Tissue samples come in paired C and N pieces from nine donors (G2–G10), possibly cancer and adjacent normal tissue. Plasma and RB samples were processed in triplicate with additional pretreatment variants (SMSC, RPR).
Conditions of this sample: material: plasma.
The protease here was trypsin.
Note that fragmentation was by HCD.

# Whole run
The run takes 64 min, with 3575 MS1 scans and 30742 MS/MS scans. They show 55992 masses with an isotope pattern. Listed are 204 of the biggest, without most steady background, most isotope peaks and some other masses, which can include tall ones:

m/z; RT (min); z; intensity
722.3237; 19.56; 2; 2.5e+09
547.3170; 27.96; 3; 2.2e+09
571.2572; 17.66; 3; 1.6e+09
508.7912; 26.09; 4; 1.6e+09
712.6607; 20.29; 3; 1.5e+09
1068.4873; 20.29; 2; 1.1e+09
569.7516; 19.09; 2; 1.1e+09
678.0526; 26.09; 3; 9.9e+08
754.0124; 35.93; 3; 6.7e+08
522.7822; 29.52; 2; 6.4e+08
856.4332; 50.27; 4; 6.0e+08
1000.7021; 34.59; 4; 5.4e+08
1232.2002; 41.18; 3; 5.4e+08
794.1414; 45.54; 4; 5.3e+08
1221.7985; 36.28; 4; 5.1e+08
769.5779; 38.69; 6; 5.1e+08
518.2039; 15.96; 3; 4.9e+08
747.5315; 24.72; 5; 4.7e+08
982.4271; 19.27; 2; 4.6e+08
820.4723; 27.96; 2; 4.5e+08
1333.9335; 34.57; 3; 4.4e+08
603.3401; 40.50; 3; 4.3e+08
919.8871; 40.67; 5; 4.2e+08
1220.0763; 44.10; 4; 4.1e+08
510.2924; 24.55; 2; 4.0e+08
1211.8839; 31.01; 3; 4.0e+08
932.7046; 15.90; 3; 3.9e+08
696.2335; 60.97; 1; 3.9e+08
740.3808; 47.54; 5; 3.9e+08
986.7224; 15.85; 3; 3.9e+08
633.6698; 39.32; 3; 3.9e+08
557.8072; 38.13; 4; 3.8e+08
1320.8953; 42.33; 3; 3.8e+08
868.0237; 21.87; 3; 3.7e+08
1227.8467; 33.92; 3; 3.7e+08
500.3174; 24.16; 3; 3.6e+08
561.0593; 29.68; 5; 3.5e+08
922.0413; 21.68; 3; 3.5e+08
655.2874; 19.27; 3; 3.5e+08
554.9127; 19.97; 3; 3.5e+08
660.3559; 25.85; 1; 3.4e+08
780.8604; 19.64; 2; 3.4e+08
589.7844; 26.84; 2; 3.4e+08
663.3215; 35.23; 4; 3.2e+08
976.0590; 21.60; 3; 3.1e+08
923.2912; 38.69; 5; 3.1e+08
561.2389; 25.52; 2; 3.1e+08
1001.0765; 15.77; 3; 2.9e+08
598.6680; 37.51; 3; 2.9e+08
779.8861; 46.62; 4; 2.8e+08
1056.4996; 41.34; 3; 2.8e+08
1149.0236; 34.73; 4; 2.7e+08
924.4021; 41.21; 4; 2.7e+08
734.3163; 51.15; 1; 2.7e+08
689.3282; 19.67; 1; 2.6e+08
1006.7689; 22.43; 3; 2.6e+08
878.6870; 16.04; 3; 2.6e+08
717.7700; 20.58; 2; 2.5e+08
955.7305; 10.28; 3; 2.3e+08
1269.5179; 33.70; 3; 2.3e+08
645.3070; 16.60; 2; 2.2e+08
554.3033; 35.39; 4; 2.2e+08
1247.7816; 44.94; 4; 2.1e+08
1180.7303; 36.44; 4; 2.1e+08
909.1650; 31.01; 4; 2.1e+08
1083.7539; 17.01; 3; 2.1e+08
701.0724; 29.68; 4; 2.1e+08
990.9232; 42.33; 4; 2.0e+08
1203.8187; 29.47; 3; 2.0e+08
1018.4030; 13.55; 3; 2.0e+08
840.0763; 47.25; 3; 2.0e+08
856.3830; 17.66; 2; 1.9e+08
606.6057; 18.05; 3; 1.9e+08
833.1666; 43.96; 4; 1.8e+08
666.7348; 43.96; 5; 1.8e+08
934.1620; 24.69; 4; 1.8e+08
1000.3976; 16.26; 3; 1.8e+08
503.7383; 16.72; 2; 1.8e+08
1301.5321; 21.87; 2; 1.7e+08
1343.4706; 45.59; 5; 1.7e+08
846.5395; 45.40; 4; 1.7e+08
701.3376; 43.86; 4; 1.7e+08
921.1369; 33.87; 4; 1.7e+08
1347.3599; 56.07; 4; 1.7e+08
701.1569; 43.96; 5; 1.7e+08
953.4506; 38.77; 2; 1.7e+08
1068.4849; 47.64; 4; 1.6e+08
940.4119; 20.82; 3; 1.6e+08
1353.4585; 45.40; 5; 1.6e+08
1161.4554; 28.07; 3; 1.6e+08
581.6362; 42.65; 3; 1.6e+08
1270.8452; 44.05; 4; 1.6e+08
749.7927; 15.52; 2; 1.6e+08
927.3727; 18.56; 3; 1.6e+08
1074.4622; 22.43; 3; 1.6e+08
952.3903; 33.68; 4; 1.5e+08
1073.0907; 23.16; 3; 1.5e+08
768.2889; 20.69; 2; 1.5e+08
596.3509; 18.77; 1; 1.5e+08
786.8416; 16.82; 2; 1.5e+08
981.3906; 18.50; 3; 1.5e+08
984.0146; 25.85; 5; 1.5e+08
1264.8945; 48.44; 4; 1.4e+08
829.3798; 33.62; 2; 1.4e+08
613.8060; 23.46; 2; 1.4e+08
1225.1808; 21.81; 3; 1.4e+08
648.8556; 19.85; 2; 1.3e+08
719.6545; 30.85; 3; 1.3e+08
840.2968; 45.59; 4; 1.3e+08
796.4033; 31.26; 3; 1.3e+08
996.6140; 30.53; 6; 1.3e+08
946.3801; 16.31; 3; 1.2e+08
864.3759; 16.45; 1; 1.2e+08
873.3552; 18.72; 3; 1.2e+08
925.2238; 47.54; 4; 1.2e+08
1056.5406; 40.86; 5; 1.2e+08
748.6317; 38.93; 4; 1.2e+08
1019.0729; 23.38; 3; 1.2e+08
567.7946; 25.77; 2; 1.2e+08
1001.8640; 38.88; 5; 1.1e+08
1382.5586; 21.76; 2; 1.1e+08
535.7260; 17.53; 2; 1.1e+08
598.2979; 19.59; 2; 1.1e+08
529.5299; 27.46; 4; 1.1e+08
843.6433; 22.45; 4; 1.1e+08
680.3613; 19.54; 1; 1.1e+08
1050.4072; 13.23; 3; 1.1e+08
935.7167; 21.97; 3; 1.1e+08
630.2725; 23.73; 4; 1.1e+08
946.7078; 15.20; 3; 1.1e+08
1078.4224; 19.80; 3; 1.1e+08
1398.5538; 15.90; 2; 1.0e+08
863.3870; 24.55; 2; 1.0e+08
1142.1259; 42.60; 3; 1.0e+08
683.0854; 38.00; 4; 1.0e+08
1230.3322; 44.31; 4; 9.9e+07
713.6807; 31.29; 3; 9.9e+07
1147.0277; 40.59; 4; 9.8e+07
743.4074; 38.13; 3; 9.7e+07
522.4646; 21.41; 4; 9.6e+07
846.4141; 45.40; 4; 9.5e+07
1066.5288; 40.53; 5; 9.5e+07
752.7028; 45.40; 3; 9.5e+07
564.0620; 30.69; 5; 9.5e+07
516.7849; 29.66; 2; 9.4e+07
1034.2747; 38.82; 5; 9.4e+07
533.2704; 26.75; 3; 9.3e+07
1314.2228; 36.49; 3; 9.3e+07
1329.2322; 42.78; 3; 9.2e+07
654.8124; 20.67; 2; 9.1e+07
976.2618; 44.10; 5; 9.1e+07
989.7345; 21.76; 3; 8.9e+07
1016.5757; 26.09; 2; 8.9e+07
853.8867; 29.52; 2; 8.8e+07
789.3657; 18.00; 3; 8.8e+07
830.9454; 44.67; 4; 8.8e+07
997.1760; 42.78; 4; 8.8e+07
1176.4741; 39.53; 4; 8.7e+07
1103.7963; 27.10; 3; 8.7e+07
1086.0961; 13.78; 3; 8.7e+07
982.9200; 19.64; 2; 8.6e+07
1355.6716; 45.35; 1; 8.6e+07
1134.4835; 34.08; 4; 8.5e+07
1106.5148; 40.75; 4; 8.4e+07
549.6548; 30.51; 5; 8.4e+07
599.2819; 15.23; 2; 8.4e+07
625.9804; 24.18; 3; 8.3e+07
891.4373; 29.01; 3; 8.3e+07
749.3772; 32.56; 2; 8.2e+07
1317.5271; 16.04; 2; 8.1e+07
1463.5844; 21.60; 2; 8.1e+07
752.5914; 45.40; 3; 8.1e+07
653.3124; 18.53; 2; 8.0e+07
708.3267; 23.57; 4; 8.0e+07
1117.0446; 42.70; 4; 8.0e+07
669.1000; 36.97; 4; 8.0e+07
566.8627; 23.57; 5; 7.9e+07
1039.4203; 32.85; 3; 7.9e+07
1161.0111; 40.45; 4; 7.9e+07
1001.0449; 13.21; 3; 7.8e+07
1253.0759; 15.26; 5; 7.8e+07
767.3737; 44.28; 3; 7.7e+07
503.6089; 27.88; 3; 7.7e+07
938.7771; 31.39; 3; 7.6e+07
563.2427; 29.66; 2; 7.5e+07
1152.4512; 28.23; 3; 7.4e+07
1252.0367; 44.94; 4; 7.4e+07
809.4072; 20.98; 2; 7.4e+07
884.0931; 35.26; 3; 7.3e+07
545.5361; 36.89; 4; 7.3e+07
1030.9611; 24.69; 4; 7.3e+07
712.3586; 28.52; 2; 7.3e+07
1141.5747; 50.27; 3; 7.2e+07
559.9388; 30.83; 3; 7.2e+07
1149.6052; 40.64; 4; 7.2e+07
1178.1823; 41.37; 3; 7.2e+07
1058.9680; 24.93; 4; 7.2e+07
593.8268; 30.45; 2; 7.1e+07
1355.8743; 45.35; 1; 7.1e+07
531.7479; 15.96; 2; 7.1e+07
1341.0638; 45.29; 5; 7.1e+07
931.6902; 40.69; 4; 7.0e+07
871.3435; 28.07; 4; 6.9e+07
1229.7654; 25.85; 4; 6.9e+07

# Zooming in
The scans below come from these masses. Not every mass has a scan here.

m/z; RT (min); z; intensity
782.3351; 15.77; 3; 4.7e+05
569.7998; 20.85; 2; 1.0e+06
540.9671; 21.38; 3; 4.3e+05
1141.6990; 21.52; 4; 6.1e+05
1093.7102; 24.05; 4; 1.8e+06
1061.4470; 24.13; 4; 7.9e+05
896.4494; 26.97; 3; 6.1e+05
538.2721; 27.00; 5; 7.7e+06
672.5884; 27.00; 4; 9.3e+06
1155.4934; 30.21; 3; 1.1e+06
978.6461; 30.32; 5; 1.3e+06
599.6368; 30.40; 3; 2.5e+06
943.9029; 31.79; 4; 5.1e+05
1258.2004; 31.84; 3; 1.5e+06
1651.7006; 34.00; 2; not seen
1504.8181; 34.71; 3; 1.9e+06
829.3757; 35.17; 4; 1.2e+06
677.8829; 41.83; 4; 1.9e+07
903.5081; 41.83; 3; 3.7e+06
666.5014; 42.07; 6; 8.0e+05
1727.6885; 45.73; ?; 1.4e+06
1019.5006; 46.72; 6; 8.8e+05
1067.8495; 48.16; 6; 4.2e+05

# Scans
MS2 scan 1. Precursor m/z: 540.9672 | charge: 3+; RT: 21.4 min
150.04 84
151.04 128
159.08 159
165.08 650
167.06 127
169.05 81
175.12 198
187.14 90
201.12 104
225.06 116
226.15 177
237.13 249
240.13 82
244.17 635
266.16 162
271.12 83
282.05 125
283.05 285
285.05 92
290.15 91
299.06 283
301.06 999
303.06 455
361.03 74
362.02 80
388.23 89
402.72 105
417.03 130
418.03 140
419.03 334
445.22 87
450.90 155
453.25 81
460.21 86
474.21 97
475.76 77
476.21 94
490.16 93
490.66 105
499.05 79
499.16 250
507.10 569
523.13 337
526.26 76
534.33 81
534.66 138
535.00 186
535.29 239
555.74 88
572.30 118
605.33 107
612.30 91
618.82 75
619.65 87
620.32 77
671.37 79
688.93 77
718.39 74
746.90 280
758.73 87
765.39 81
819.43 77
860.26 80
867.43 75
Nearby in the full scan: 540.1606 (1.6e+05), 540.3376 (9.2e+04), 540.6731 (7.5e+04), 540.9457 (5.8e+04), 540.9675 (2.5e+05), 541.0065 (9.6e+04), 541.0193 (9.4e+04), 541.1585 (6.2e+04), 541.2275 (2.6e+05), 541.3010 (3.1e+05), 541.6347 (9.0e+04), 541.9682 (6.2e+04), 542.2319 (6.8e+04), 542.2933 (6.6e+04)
Possible identities:
#1 KGLRQGYFVEAQPK (0.70)
#2 anything else (0.30)
Labelled peaks:
- y2-H2O, 226.15
- y2, 244.17
- b8++, 475.76
- parent-NH3+++, 535.29
- y5, 572.30
- y6, 671.37
- y12++, 718.39
- y13++, 746.90

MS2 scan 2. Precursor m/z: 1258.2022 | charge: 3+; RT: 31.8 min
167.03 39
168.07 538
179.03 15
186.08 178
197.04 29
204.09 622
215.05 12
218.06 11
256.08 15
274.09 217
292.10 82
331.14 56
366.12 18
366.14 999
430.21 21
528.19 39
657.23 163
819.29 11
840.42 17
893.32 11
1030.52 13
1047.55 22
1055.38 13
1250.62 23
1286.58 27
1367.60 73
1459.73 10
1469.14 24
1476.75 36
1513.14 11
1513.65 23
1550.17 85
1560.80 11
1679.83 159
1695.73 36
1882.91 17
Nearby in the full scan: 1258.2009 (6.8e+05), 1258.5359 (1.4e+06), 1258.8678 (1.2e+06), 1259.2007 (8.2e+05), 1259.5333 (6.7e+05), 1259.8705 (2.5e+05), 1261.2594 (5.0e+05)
Possible identities:
#1 C[Carbamidomethyl]GLVPVLAENYNK plus an N-glycan near 2296 Da; its composition is open (0.90)
Labelled peaks:
- ox HexNAc-2H2O, 168.07
- ox HexNAc-H2O, 186.08
- ox HexNAc, 204.09
- b2, 218.06
- b3, 331.14
- ox HexHexNAc, 366.14
- b4, 430.21
- ox Hex2HexNAc, 528.19
- Y1++, 840.42
- y9-NH3, 1030.52
- y9, 1047.55
- Y0, 1476.75
- Y1, 1679.83
- Y2, 1882.91

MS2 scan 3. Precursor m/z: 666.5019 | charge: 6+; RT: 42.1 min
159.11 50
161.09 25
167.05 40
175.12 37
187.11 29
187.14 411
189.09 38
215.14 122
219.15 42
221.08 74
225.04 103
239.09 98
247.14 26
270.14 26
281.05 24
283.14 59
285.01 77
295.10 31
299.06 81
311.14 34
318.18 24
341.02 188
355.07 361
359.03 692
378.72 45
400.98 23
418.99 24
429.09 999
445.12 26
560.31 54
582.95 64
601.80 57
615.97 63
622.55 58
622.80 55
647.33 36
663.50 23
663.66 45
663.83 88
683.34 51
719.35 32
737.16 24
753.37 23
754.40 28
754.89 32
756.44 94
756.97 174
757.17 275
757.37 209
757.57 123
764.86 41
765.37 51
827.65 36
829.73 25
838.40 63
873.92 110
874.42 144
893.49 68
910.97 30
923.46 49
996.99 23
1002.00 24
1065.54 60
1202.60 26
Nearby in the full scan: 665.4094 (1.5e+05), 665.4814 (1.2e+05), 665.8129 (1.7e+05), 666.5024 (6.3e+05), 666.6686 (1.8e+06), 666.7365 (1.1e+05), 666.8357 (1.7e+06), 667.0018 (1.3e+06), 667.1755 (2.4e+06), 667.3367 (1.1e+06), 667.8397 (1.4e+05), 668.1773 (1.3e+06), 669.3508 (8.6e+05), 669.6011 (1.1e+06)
Possible identities:
#1 TLTSVSVFVDHHLAPSFYFVAFYYHGDHPVANSLR (0.90)
Labelled peaks:
- y1, 175.12
- a2, 187.14
- b2, 215.14
- int(FVA), 318.18
- y7++, 378.72
- y5, 560.31
- y15+++, 582.95
- y11++, 601.80
- y16+++, 615.97
- parent-H2O^6, 663.50
- parent-NH3^6, 663.66
- parent-NH3^6 isotope, 663.83
- y12++, 683.34
- y18+++, 719.35
- b14++, 754.40
- y7, 756.44
- y13++, 764.86
- y13++ isotope, 765.37
- y21+++, 829.73
- y14++, 838.40
- y15++, 873.92
- y15++ isotope, 874.42
- y8, 893.49
- b17-H2O++, 910.97
- y16++, 923.46
- y17++, 996.99
- y10, 1065.54
- y11, 1202.60

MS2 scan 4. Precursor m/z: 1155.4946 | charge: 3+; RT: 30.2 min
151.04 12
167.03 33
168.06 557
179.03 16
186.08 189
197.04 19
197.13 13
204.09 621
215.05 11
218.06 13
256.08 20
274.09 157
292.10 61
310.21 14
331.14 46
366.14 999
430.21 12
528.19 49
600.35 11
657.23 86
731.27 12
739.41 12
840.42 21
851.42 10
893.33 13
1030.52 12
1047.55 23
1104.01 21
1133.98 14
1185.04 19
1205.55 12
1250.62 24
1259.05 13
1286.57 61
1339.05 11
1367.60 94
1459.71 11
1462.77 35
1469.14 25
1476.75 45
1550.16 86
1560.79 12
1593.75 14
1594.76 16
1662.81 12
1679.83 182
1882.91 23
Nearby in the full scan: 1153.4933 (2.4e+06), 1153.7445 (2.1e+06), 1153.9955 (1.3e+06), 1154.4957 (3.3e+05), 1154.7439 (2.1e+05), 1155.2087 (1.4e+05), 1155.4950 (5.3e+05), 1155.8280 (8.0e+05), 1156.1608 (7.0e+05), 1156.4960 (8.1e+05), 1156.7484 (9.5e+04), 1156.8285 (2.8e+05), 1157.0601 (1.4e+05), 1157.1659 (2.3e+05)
Possible identities:
#1 C[Carbamidomethyl]GLVPVLAENYNK plus an N-glycan near 1988 Da; its composition is open (0.90)
Labelled peaks:
- ox HexNAc-2H2O, 168.06
- ox HexNAc-H2O, 186.08
- int(VP), 197.13
- ox HexNAc, 204.09
- b2, 218.06
- int(LVP), 310.21
- b3, 331.14
- ox HexHexNAc, 366.14
- b4, 430.21
- ox Hex2HexNAc, 528.19
- b7, 739.41
- Y1++, 840.42
- y7, 851.42
- y9-NH3, 1030.52
- y9, 1047.55
- Y4++, 1104.01
- Y5++, 1185.04
- Y0, 1476.75
- Y1, 1679.83
- Y2, 1882.91

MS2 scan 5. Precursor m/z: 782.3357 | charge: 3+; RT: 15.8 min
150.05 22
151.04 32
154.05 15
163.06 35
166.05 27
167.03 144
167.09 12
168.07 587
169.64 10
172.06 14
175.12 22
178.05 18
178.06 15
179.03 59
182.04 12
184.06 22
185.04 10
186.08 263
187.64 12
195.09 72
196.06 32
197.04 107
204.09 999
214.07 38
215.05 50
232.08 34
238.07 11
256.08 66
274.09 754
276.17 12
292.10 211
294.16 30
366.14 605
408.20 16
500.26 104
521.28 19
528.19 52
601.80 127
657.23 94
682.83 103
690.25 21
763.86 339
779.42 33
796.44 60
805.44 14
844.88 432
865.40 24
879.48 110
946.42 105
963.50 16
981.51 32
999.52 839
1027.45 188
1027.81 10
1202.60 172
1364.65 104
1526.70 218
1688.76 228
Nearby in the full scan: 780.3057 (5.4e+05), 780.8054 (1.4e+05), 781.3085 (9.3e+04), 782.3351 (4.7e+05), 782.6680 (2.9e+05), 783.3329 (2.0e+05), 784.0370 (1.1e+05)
Possible identities:
#1 GHVN[Glycan:HexNAc3Hex4NeuAc1]ITR (0.90)
Labelled peaks:
- a2, 167.09
- ox HexNAc-2H2O, 168.07
- y1, 175.12
- ox HexNAc-H2O, 186.08
- b2, 195.09
- ox HexNAc, 204.09
- ox NeuAc-H2O, 274.09
- y2, 276.17
- ox NeuAc, 292.10
- b3, 294.16
- ox HexHexNAc, 366.14
- b4, 408.20
- Y1++, 500.26
- b5, 521.28
- ox Hex2HexNAc, 528.19
- Y2++, 601.80
- ox HexHexNAcNeuAc, 657.23
- Y3++, 682.83
- Y4++, 763.86
- Y0, 796.44
- Y5++, 844.88
- Y1, 999.52
- Y2, 1202.60
- Y3, 1364.65
- Y4, 1526.70
- Y5, 1688.76

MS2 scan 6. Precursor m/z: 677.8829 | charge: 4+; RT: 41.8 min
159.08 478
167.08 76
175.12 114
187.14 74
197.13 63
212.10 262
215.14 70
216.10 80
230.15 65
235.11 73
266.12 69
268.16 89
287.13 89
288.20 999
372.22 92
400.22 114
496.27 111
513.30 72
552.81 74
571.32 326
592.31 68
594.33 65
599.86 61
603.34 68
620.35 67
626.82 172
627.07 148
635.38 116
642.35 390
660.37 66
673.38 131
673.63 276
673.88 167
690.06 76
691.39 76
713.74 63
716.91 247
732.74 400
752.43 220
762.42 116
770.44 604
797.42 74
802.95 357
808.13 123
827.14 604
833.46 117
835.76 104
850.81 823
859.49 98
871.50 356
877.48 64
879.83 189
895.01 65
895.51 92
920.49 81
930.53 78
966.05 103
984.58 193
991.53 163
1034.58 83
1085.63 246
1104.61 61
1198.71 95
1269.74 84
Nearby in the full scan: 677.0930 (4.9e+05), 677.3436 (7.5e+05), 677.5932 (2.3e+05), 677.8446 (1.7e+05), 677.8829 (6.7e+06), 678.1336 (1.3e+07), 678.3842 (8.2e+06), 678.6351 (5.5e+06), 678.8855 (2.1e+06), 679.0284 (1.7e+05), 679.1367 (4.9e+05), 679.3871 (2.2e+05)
Possible identities:
#1 ASAGLLGAHAAAITAYALTLTKAPADLR (0.99)
Labelled peaks:
- b2, 159.08
- y1, 175.12
- int(IT-CO), 187.14
- int(IT-H2O), 197.13
- b3-H2O, 212.10
- int(IT), 215.14
- int(SAG), 216.10
- int(TK), 230.15
- int(AY), 235.11
- int(GAH), 266.12
- b4, 287.13
- y2, 288.20
- a5, 372.22
- b5, 400.22
- b12++, 496.27
- b6, 513.30
- b13++, 552.81
- y5, 571.32
- b14-H2O++, 594.33
- y11++, 599.86
- b14++, 603.34
- y12++, 635.38
- y6, 642.35
- parent-H2O++++, 673.38
- parent-NH3++++, 673.63
- parent-NH3++++ isotope, 673.88
- y20+++, 690.06
- y21+++, 713.74
- y13++, 716.91
- y22+++, 732.74
- y14++, 752.43
- y15++, 802.95
- y24+++, 808.13
- y25+++, 827.14
- y26+++, 850.81
- y16++, 859.49
- y8, 871.50
- y27+++, 879.83
- y17++, 895.01
- y17++ isotope, 895.51
- b11, 920.49
- y18++, 930.53
- y19++, 966.05
- y9, 984.58
- b12, 991.53
- y20++, 1034.58
- y10, 1085.63
- b13, 1104.61
- y11, 1198.71
- y12, 1269.74

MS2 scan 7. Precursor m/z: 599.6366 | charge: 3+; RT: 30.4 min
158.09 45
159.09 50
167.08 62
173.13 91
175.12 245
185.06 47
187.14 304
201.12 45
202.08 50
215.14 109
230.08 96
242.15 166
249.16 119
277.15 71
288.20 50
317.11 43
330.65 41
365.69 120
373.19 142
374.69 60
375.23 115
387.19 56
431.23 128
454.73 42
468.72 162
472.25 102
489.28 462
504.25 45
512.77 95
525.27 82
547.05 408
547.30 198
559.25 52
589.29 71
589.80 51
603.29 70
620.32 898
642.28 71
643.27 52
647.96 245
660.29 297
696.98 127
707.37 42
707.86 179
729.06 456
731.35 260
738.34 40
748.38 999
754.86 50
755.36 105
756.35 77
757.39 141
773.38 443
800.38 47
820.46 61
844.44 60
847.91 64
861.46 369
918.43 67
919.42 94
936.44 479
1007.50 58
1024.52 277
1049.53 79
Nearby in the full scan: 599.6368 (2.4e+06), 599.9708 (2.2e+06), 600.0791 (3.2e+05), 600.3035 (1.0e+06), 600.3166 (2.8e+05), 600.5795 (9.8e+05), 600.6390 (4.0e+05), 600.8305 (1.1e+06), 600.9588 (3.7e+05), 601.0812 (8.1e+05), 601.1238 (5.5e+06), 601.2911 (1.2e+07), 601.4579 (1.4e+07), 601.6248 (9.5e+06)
Possible identities:
#1 DNSKNTLYLQMNSLR (0.99)
Labelled peaks:
- y1-NH3, 158.09
- int(SL-CO), 173.13
- y1, 175.12
- int(TL-CO), 187.14
- int(SL), 201.12
- a2, 202.08
- int(TL), 215.14
- b2, 230.08
- int(LQ), 242.15
- int(LY-CO), 249.16
- int(LY), 277.15
- y2, 288.20
- b3, 317.11
- b6++, 330.65
- y6-H2O++, 365.69
- y6++, 374.69
- y3, 375.23
- b7++, 387.19
- y7++, 431.23
- b8++, 468.72
- y4-NH3, 472.25
- y4, 489.28
- y8-NH3++, 504.25
- y8++, 512.77
- b9++, 525.27
- b5, 559.25
- y5-NH3, 603.29
- y5, 620.32
- b6-H2O, 642.28
- b6-NH3, 643.27
- b6, 660.29
- y6-NH3, 731.35
- y6, 748.38
- b7-NH3, 756.35
- b7, 773.38
- y7-NH3, 844.44
- y7, 861.46
- b8-H2O, 918.43
- b8-NH3, 919.42
- b8, 936.44
- y8-NH3, 1007.50
- y8, 1024.52
- b9, 1049.53

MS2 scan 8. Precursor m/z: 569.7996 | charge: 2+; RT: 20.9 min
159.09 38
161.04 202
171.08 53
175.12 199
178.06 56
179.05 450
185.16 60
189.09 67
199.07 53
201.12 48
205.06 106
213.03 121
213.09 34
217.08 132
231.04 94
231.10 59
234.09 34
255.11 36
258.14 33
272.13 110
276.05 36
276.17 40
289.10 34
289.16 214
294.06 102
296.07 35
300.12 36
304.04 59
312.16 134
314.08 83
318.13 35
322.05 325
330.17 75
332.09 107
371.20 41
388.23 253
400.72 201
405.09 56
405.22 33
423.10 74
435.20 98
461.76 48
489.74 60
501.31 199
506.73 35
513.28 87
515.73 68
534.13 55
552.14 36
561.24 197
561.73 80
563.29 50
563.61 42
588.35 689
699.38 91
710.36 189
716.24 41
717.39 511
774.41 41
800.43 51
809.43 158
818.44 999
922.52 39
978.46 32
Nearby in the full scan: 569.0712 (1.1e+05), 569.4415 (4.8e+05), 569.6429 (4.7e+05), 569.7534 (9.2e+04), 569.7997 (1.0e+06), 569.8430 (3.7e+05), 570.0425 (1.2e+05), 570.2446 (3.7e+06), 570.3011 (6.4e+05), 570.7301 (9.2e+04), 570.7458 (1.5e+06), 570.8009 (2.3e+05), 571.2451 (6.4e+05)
Possible identities:
#1 DTIVFKC[Carbamidomethyl]QK (0.90)
Labelled peaks:
- a2, 189.09
- b2-H2O, 199.07
- b2, 217.08
- y2-NH3, 258.14
- b3-H2O, 312.16
- b3, 330.17
- y6++, 405.22
- y3, 435.20
- y7++, 461.76
- y4, 563.29
- y5, 710.36
- y6, 809.43
- y7, 922.52

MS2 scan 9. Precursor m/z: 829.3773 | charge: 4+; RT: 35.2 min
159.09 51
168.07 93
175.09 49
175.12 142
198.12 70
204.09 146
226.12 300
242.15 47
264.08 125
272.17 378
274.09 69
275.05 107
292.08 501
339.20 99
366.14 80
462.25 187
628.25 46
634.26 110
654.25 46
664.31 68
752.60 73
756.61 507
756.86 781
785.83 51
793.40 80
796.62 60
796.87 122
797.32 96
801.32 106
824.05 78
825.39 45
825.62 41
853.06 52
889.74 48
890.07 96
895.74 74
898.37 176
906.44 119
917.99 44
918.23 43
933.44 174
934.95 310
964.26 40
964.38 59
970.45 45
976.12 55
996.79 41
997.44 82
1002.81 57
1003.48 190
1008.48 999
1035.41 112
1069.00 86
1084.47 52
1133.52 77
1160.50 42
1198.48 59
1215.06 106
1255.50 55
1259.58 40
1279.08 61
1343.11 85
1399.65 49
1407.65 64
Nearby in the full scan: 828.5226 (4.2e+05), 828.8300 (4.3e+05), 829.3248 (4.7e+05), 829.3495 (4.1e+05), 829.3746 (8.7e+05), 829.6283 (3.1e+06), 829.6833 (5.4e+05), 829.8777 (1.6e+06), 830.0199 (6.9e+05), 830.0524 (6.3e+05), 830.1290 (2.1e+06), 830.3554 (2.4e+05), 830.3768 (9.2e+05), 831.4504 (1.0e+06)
Possible identities:
#1 MC[Carbamidomethyl]PQLQQYEMHGPEGLRVGFYESDVMGR (0.99)
Labelled peaks:
- y1, 175.12
- int(PQ-CO), 198.12
- int(PQ), 226.12
- int(QL), 242.15
- a2, 264.08
- b2, 292.08
- int(PQL), 339.20
- y4, 462.25
- y6, 664.31
- y26++++, 756.61
- y26++++ isotope, 756.86
- y14++, 793.40
- y27++++, 796.62
- y27++++ isotope, 796.87
- y22+++, 853.06
- y23+++, 895.74
- y16++, 906.44
- y24+++, 933.44
- y17++, 934.95
- y25+++, 976.12
- y18++, 1003.48
- y26+++, 1008.48
- y19++, 1069.00
- y20++, 1133.52
- y10, 1160.50
- y21++, 1215.06
- y11, 1259.58
- y22++, 1279.08
- y23++, 1343.11
- y24++, 1399.65

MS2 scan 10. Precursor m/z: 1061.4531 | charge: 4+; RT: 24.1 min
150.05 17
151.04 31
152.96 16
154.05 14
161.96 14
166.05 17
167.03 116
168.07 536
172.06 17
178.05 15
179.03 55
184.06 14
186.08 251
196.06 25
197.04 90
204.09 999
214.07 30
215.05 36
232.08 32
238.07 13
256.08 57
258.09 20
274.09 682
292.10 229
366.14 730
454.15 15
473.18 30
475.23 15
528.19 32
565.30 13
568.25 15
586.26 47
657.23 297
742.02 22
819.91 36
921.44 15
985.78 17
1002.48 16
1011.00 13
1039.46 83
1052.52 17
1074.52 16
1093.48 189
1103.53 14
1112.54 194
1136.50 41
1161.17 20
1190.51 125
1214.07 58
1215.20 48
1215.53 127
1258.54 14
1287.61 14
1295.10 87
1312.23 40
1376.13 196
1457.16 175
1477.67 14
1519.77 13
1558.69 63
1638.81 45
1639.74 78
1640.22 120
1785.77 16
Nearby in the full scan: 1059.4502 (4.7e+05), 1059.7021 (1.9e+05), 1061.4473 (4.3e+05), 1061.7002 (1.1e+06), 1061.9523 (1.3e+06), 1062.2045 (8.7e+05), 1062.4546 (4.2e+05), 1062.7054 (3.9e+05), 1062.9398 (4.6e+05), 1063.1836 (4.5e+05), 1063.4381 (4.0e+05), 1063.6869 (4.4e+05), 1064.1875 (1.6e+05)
Possible identities: unknown

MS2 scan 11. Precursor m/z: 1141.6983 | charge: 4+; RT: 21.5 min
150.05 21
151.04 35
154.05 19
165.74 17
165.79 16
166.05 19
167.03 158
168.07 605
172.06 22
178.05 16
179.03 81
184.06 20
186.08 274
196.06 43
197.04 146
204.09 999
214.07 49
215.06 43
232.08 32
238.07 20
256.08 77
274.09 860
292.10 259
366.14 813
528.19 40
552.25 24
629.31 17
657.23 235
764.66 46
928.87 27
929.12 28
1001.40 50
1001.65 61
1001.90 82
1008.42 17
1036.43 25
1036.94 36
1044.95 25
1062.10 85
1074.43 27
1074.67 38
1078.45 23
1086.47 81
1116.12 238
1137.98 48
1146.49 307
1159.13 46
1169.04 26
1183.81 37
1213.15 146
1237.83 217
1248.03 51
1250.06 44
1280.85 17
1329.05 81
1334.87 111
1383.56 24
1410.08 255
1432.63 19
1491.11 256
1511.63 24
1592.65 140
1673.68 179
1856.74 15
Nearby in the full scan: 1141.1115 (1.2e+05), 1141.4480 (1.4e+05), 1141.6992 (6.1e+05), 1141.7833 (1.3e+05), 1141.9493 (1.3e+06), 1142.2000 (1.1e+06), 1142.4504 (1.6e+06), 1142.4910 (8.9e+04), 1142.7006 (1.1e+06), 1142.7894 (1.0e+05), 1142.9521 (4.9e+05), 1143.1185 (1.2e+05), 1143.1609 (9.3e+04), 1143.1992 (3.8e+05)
Possible identities: none found

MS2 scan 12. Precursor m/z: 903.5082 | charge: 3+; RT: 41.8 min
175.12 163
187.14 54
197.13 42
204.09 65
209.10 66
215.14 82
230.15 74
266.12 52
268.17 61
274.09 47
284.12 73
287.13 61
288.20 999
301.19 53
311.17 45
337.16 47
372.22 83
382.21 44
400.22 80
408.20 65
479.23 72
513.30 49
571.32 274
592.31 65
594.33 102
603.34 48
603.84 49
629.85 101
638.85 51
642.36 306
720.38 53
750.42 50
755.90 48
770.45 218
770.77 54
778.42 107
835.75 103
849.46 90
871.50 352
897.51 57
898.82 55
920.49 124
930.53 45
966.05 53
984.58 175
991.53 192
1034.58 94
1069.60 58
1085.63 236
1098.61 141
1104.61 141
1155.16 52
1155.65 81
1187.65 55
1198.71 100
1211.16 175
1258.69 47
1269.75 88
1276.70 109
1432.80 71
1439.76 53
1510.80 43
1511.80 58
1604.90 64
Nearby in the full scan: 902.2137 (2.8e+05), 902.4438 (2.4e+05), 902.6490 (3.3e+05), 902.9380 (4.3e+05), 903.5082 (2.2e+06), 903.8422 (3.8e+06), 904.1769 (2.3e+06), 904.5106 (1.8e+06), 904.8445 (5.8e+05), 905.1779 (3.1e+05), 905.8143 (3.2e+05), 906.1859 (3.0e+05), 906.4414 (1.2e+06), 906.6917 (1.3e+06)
Same neutral mass as scan 6, in a different charge state and at about the same time. Recurring here: scan 6's y8, y9, y10, y11, y12, y18++, y19++ and y20++.
Possible identities:
#1 ASAGLLGAHAAAITAYALTLTKAPADLR (0.99)
Labelled peaks:
- y1, 175.12
- int(IT-CO), 187.14
- int(IT-H2O), 197.13
- int(AH), 209.10
- int(IT), 215.14
- int(TK), 230.15
- int(GAH), 266.12
- int(PAD), 284.12
- b4, 287.13
- y2, 288.20
- int(TKA), 301.19
- int(GAHA), 337.16
- a5, 372.22
- b5-H2O, 382.21
- b5, 400.22
- b6, 513.30
- y5, 571.32
- b14-H2O++, 594.33
- b14++, 603.34
- b14++ isotope, 603.84
- b15-H2O++, 629.85
- b15++, 638.85
- y6, 642.36
- b16++, 720.38
- a9, 750.42
- b17++, 755.90
- y7, 770.45
- b9, 778.42
- b10, 849.46
- y8, 871.50
- parent-H2O+++, 897.51
- b11, 920.49
- y18++, 930.53
- y19++, 966.05
- y9, 984.58
- b12, 991.53
- y20++, 1034.58
- b23++, 1069.60
- y10, 1085.63
- y22++, 1098.61
- b13, 1104.61
- y23++, 1155.16
- b14-H2O, 1187.65
- y11, 1198.71
- b26++, 1211.16
- b15-H2O, 1258.69
- y12, 1269.75
- b15, 1276.70
- y13, 1432.80
- b16, 1439.76
- b17, 1510.80
- b17 isotope, 1511.80
- y15, 1604.90

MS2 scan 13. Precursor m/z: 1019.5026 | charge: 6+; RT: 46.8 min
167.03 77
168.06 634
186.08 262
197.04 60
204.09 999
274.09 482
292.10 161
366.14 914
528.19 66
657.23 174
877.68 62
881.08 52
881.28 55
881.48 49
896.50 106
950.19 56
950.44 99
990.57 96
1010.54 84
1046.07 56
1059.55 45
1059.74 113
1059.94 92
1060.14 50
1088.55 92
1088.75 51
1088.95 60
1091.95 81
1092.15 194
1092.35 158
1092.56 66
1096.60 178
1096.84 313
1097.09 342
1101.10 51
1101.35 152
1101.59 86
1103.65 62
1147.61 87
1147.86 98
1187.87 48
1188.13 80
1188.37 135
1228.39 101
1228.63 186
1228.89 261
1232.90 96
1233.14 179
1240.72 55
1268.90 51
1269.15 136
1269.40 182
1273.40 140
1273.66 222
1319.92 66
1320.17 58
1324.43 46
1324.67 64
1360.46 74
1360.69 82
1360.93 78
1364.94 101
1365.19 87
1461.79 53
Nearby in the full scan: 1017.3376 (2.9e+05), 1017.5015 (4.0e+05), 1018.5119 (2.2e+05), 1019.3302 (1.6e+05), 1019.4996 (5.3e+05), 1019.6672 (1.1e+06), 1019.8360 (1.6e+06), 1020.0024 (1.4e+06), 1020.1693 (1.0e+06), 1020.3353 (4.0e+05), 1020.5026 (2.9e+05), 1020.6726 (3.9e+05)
Possible identities: none found

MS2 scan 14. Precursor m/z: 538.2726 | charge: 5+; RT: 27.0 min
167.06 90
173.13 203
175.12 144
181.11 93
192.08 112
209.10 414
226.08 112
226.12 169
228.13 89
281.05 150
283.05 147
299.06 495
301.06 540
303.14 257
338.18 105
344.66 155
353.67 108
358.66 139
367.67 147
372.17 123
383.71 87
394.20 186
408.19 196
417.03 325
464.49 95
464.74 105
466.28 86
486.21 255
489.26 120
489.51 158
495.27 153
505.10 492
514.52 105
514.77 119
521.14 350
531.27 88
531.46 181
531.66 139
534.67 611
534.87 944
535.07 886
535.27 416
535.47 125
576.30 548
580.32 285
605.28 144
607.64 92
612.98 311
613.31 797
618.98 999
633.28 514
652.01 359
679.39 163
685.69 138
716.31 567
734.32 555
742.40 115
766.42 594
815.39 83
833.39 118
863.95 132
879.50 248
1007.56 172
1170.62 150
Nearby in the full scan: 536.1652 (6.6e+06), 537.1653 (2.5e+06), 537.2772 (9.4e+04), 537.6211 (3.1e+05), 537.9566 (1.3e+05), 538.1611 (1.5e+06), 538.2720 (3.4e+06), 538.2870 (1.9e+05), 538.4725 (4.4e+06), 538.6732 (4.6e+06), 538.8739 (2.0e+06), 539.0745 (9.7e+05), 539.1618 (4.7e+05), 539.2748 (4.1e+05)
Possible identities:
#1 AHYGGFTVQNEANKYQISVNKYR (0.99)
Labelled peaks:
- y1, 175.12
- a2, 181.11
- b2, 209.10
- int(VQ), 228.13
- y2, 338.18
- b7-H2O++, 358.66
- b7++, 367.67
- b3, 372.17
- y6++, 383.71
- b8-H2O++, 408.19
- y3, 466.28
- b5, 486.21
- y12+++, 495.27
- parent-H2O^5, 534.67
- parent-NH3^5, 534.87
- parent-NH3^5 isotope, 535.07
- parent-NH3^5 2nd isotope, 535.27
- parent-NH3^5 3rd isotope, 535.47
- y14+++, 576.30
- y4, 580.32
- a6, 605.28
- y15+++, 618.98
- b6, 633.28
- y16+++, 652.01
- y5, 679.39
- y17+++, 685.69
- b7-H2O, 716.31
- b7, 734.32
- y12++, 742.40
- y6, 766.42
- b8-H2O, 815.39
- b8, 833.39
- y14++, 863.95
- y7, 879.50
- y8, 1007.56
- y9, 1170.62

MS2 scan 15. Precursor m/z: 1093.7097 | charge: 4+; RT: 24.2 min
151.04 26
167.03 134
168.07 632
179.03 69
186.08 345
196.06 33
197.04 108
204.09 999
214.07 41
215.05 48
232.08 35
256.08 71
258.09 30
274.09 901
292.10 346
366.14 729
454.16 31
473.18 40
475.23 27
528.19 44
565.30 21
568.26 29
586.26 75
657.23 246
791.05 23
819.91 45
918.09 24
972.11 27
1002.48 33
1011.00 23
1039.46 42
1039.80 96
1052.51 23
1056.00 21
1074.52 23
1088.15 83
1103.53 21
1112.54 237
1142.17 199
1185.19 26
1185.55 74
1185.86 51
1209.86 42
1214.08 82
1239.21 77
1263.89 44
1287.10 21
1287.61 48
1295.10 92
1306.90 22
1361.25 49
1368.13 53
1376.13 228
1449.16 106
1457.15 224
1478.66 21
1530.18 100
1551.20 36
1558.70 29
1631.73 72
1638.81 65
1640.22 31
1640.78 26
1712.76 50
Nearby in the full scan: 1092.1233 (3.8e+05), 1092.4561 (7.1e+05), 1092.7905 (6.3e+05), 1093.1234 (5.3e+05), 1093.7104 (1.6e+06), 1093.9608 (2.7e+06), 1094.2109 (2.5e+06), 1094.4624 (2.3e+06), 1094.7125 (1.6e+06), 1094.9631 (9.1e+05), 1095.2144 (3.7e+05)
Possible identities: not identified

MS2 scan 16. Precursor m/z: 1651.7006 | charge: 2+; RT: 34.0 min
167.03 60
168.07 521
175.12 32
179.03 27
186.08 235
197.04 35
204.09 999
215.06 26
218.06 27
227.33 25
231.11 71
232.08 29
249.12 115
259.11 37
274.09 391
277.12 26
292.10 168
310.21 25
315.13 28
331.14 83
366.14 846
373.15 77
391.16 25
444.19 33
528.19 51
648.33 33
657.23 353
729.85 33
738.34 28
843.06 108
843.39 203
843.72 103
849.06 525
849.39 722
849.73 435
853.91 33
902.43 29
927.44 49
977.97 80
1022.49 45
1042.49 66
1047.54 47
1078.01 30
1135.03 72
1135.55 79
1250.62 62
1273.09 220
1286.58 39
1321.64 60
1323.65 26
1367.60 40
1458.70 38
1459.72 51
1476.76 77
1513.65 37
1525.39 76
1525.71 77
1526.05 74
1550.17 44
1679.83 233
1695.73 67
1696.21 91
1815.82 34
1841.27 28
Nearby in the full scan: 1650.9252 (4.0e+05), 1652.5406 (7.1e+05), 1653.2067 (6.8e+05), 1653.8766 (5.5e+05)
Possible identities:
#1 C[Carbamidomethyl]GLVPVLAENYNK plus an N-glycan near 1826 Da; its composition is open (0.90)
Labelled peaks:
- ox HexNAc-2H2O, 168.07
- ox HexNAc-H2O, 186.08
- ox HexNAc, 204.09
- b2, 218.06
- int(LVP), 310.21
- int(AEN), 315.13
- b3, 331.14
- ox HexHexNAc, 366.14
- ox Hex2HexNAc, 528.19
- y6, 738.34
- y9, 1047.54
- Y0, 1476.76
- Y1, 1679.83

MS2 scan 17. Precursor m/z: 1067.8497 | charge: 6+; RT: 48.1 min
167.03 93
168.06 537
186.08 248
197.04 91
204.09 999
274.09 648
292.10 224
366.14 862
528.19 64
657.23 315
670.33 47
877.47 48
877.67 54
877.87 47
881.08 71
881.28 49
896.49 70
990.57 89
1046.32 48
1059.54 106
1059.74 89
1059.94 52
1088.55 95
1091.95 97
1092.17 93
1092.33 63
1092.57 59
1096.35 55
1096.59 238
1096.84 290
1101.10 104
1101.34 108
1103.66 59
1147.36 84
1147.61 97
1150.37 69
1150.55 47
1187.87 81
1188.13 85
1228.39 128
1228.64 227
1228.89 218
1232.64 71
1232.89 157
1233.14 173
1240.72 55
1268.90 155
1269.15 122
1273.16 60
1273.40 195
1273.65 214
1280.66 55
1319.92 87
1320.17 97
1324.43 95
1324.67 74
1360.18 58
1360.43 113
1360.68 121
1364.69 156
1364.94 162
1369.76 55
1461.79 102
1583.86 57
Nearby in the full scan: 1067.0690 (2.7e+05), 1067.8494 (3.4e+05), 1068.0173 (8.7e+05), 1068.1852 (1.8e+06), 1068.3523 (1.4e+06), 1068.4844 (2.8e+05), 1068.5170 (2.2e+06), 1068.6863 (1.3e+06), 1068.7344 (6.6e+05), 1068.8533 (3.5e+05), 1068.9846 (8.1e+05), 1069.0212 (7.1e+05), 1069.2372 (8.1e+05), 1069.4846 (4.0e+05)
Possible identities: unassigned

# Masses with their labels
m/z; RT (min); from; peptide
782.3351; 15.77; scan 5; GHVN[Glycan:HexNAc3Hex4NeuAc1]ITR
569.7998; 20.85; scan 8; DTIVFKC[Carbamidomethyl]QK
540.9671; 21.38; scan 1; KGLRQGYFVEAQPK (uncertain)
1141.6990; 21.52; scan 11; unknown
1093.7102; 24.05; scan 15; unknown
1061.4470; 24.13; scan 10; unknown
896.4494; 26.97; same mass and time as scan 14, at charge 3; AHYGGFTVQNEANKYQISVNKYR
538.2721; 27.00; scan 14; AHYGGFTVQNEANKYQISVNKYR
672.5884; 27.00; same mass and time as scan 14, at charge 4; AHYGGFTVQNEANKYQISVNKYR
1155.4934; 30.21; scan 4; C[Carbamidomethyl]GLVPVLAENYNK carrying about 1988 Da of N-glycan of unsettled composition
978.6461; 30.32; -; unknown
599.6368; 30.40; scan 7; DNSKNTLYLQMNSLR
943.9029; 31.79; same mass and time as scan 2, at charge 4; C[Carbamidomethyl]GLVPVLAENYNK, glycosylated (about 2296 Da of glycan, composition uncertain)
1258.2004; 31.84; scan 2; C[Carbamidomethyl]GLVPVLAENYNK carrying about 2296 Da of N-glycan of unsettled composition
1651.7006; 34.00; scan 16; C[Carbamidomethyl]GLVPVLAENYNK, glycosylated (about 1826 Da of glycan, composition uncertain)
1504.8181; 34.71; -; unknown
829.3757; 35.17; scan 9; MC[Carbamidomethyl]PQLQQYEMHGPEGLRVGFYESDVMGR
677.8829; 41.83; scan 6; ASAGLLGAHAAAITAYALTLTKAPADLR
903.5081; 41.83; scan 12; ASAGLLGAHAAAITAYALTLTKAPADLR
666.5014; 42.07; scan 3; TLTSVSVFVDHHLAPSFYFVAFYYHGDHPVANSLR
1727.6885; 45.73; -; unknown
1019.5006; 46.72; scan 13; unknown
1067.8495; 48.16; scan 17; unknown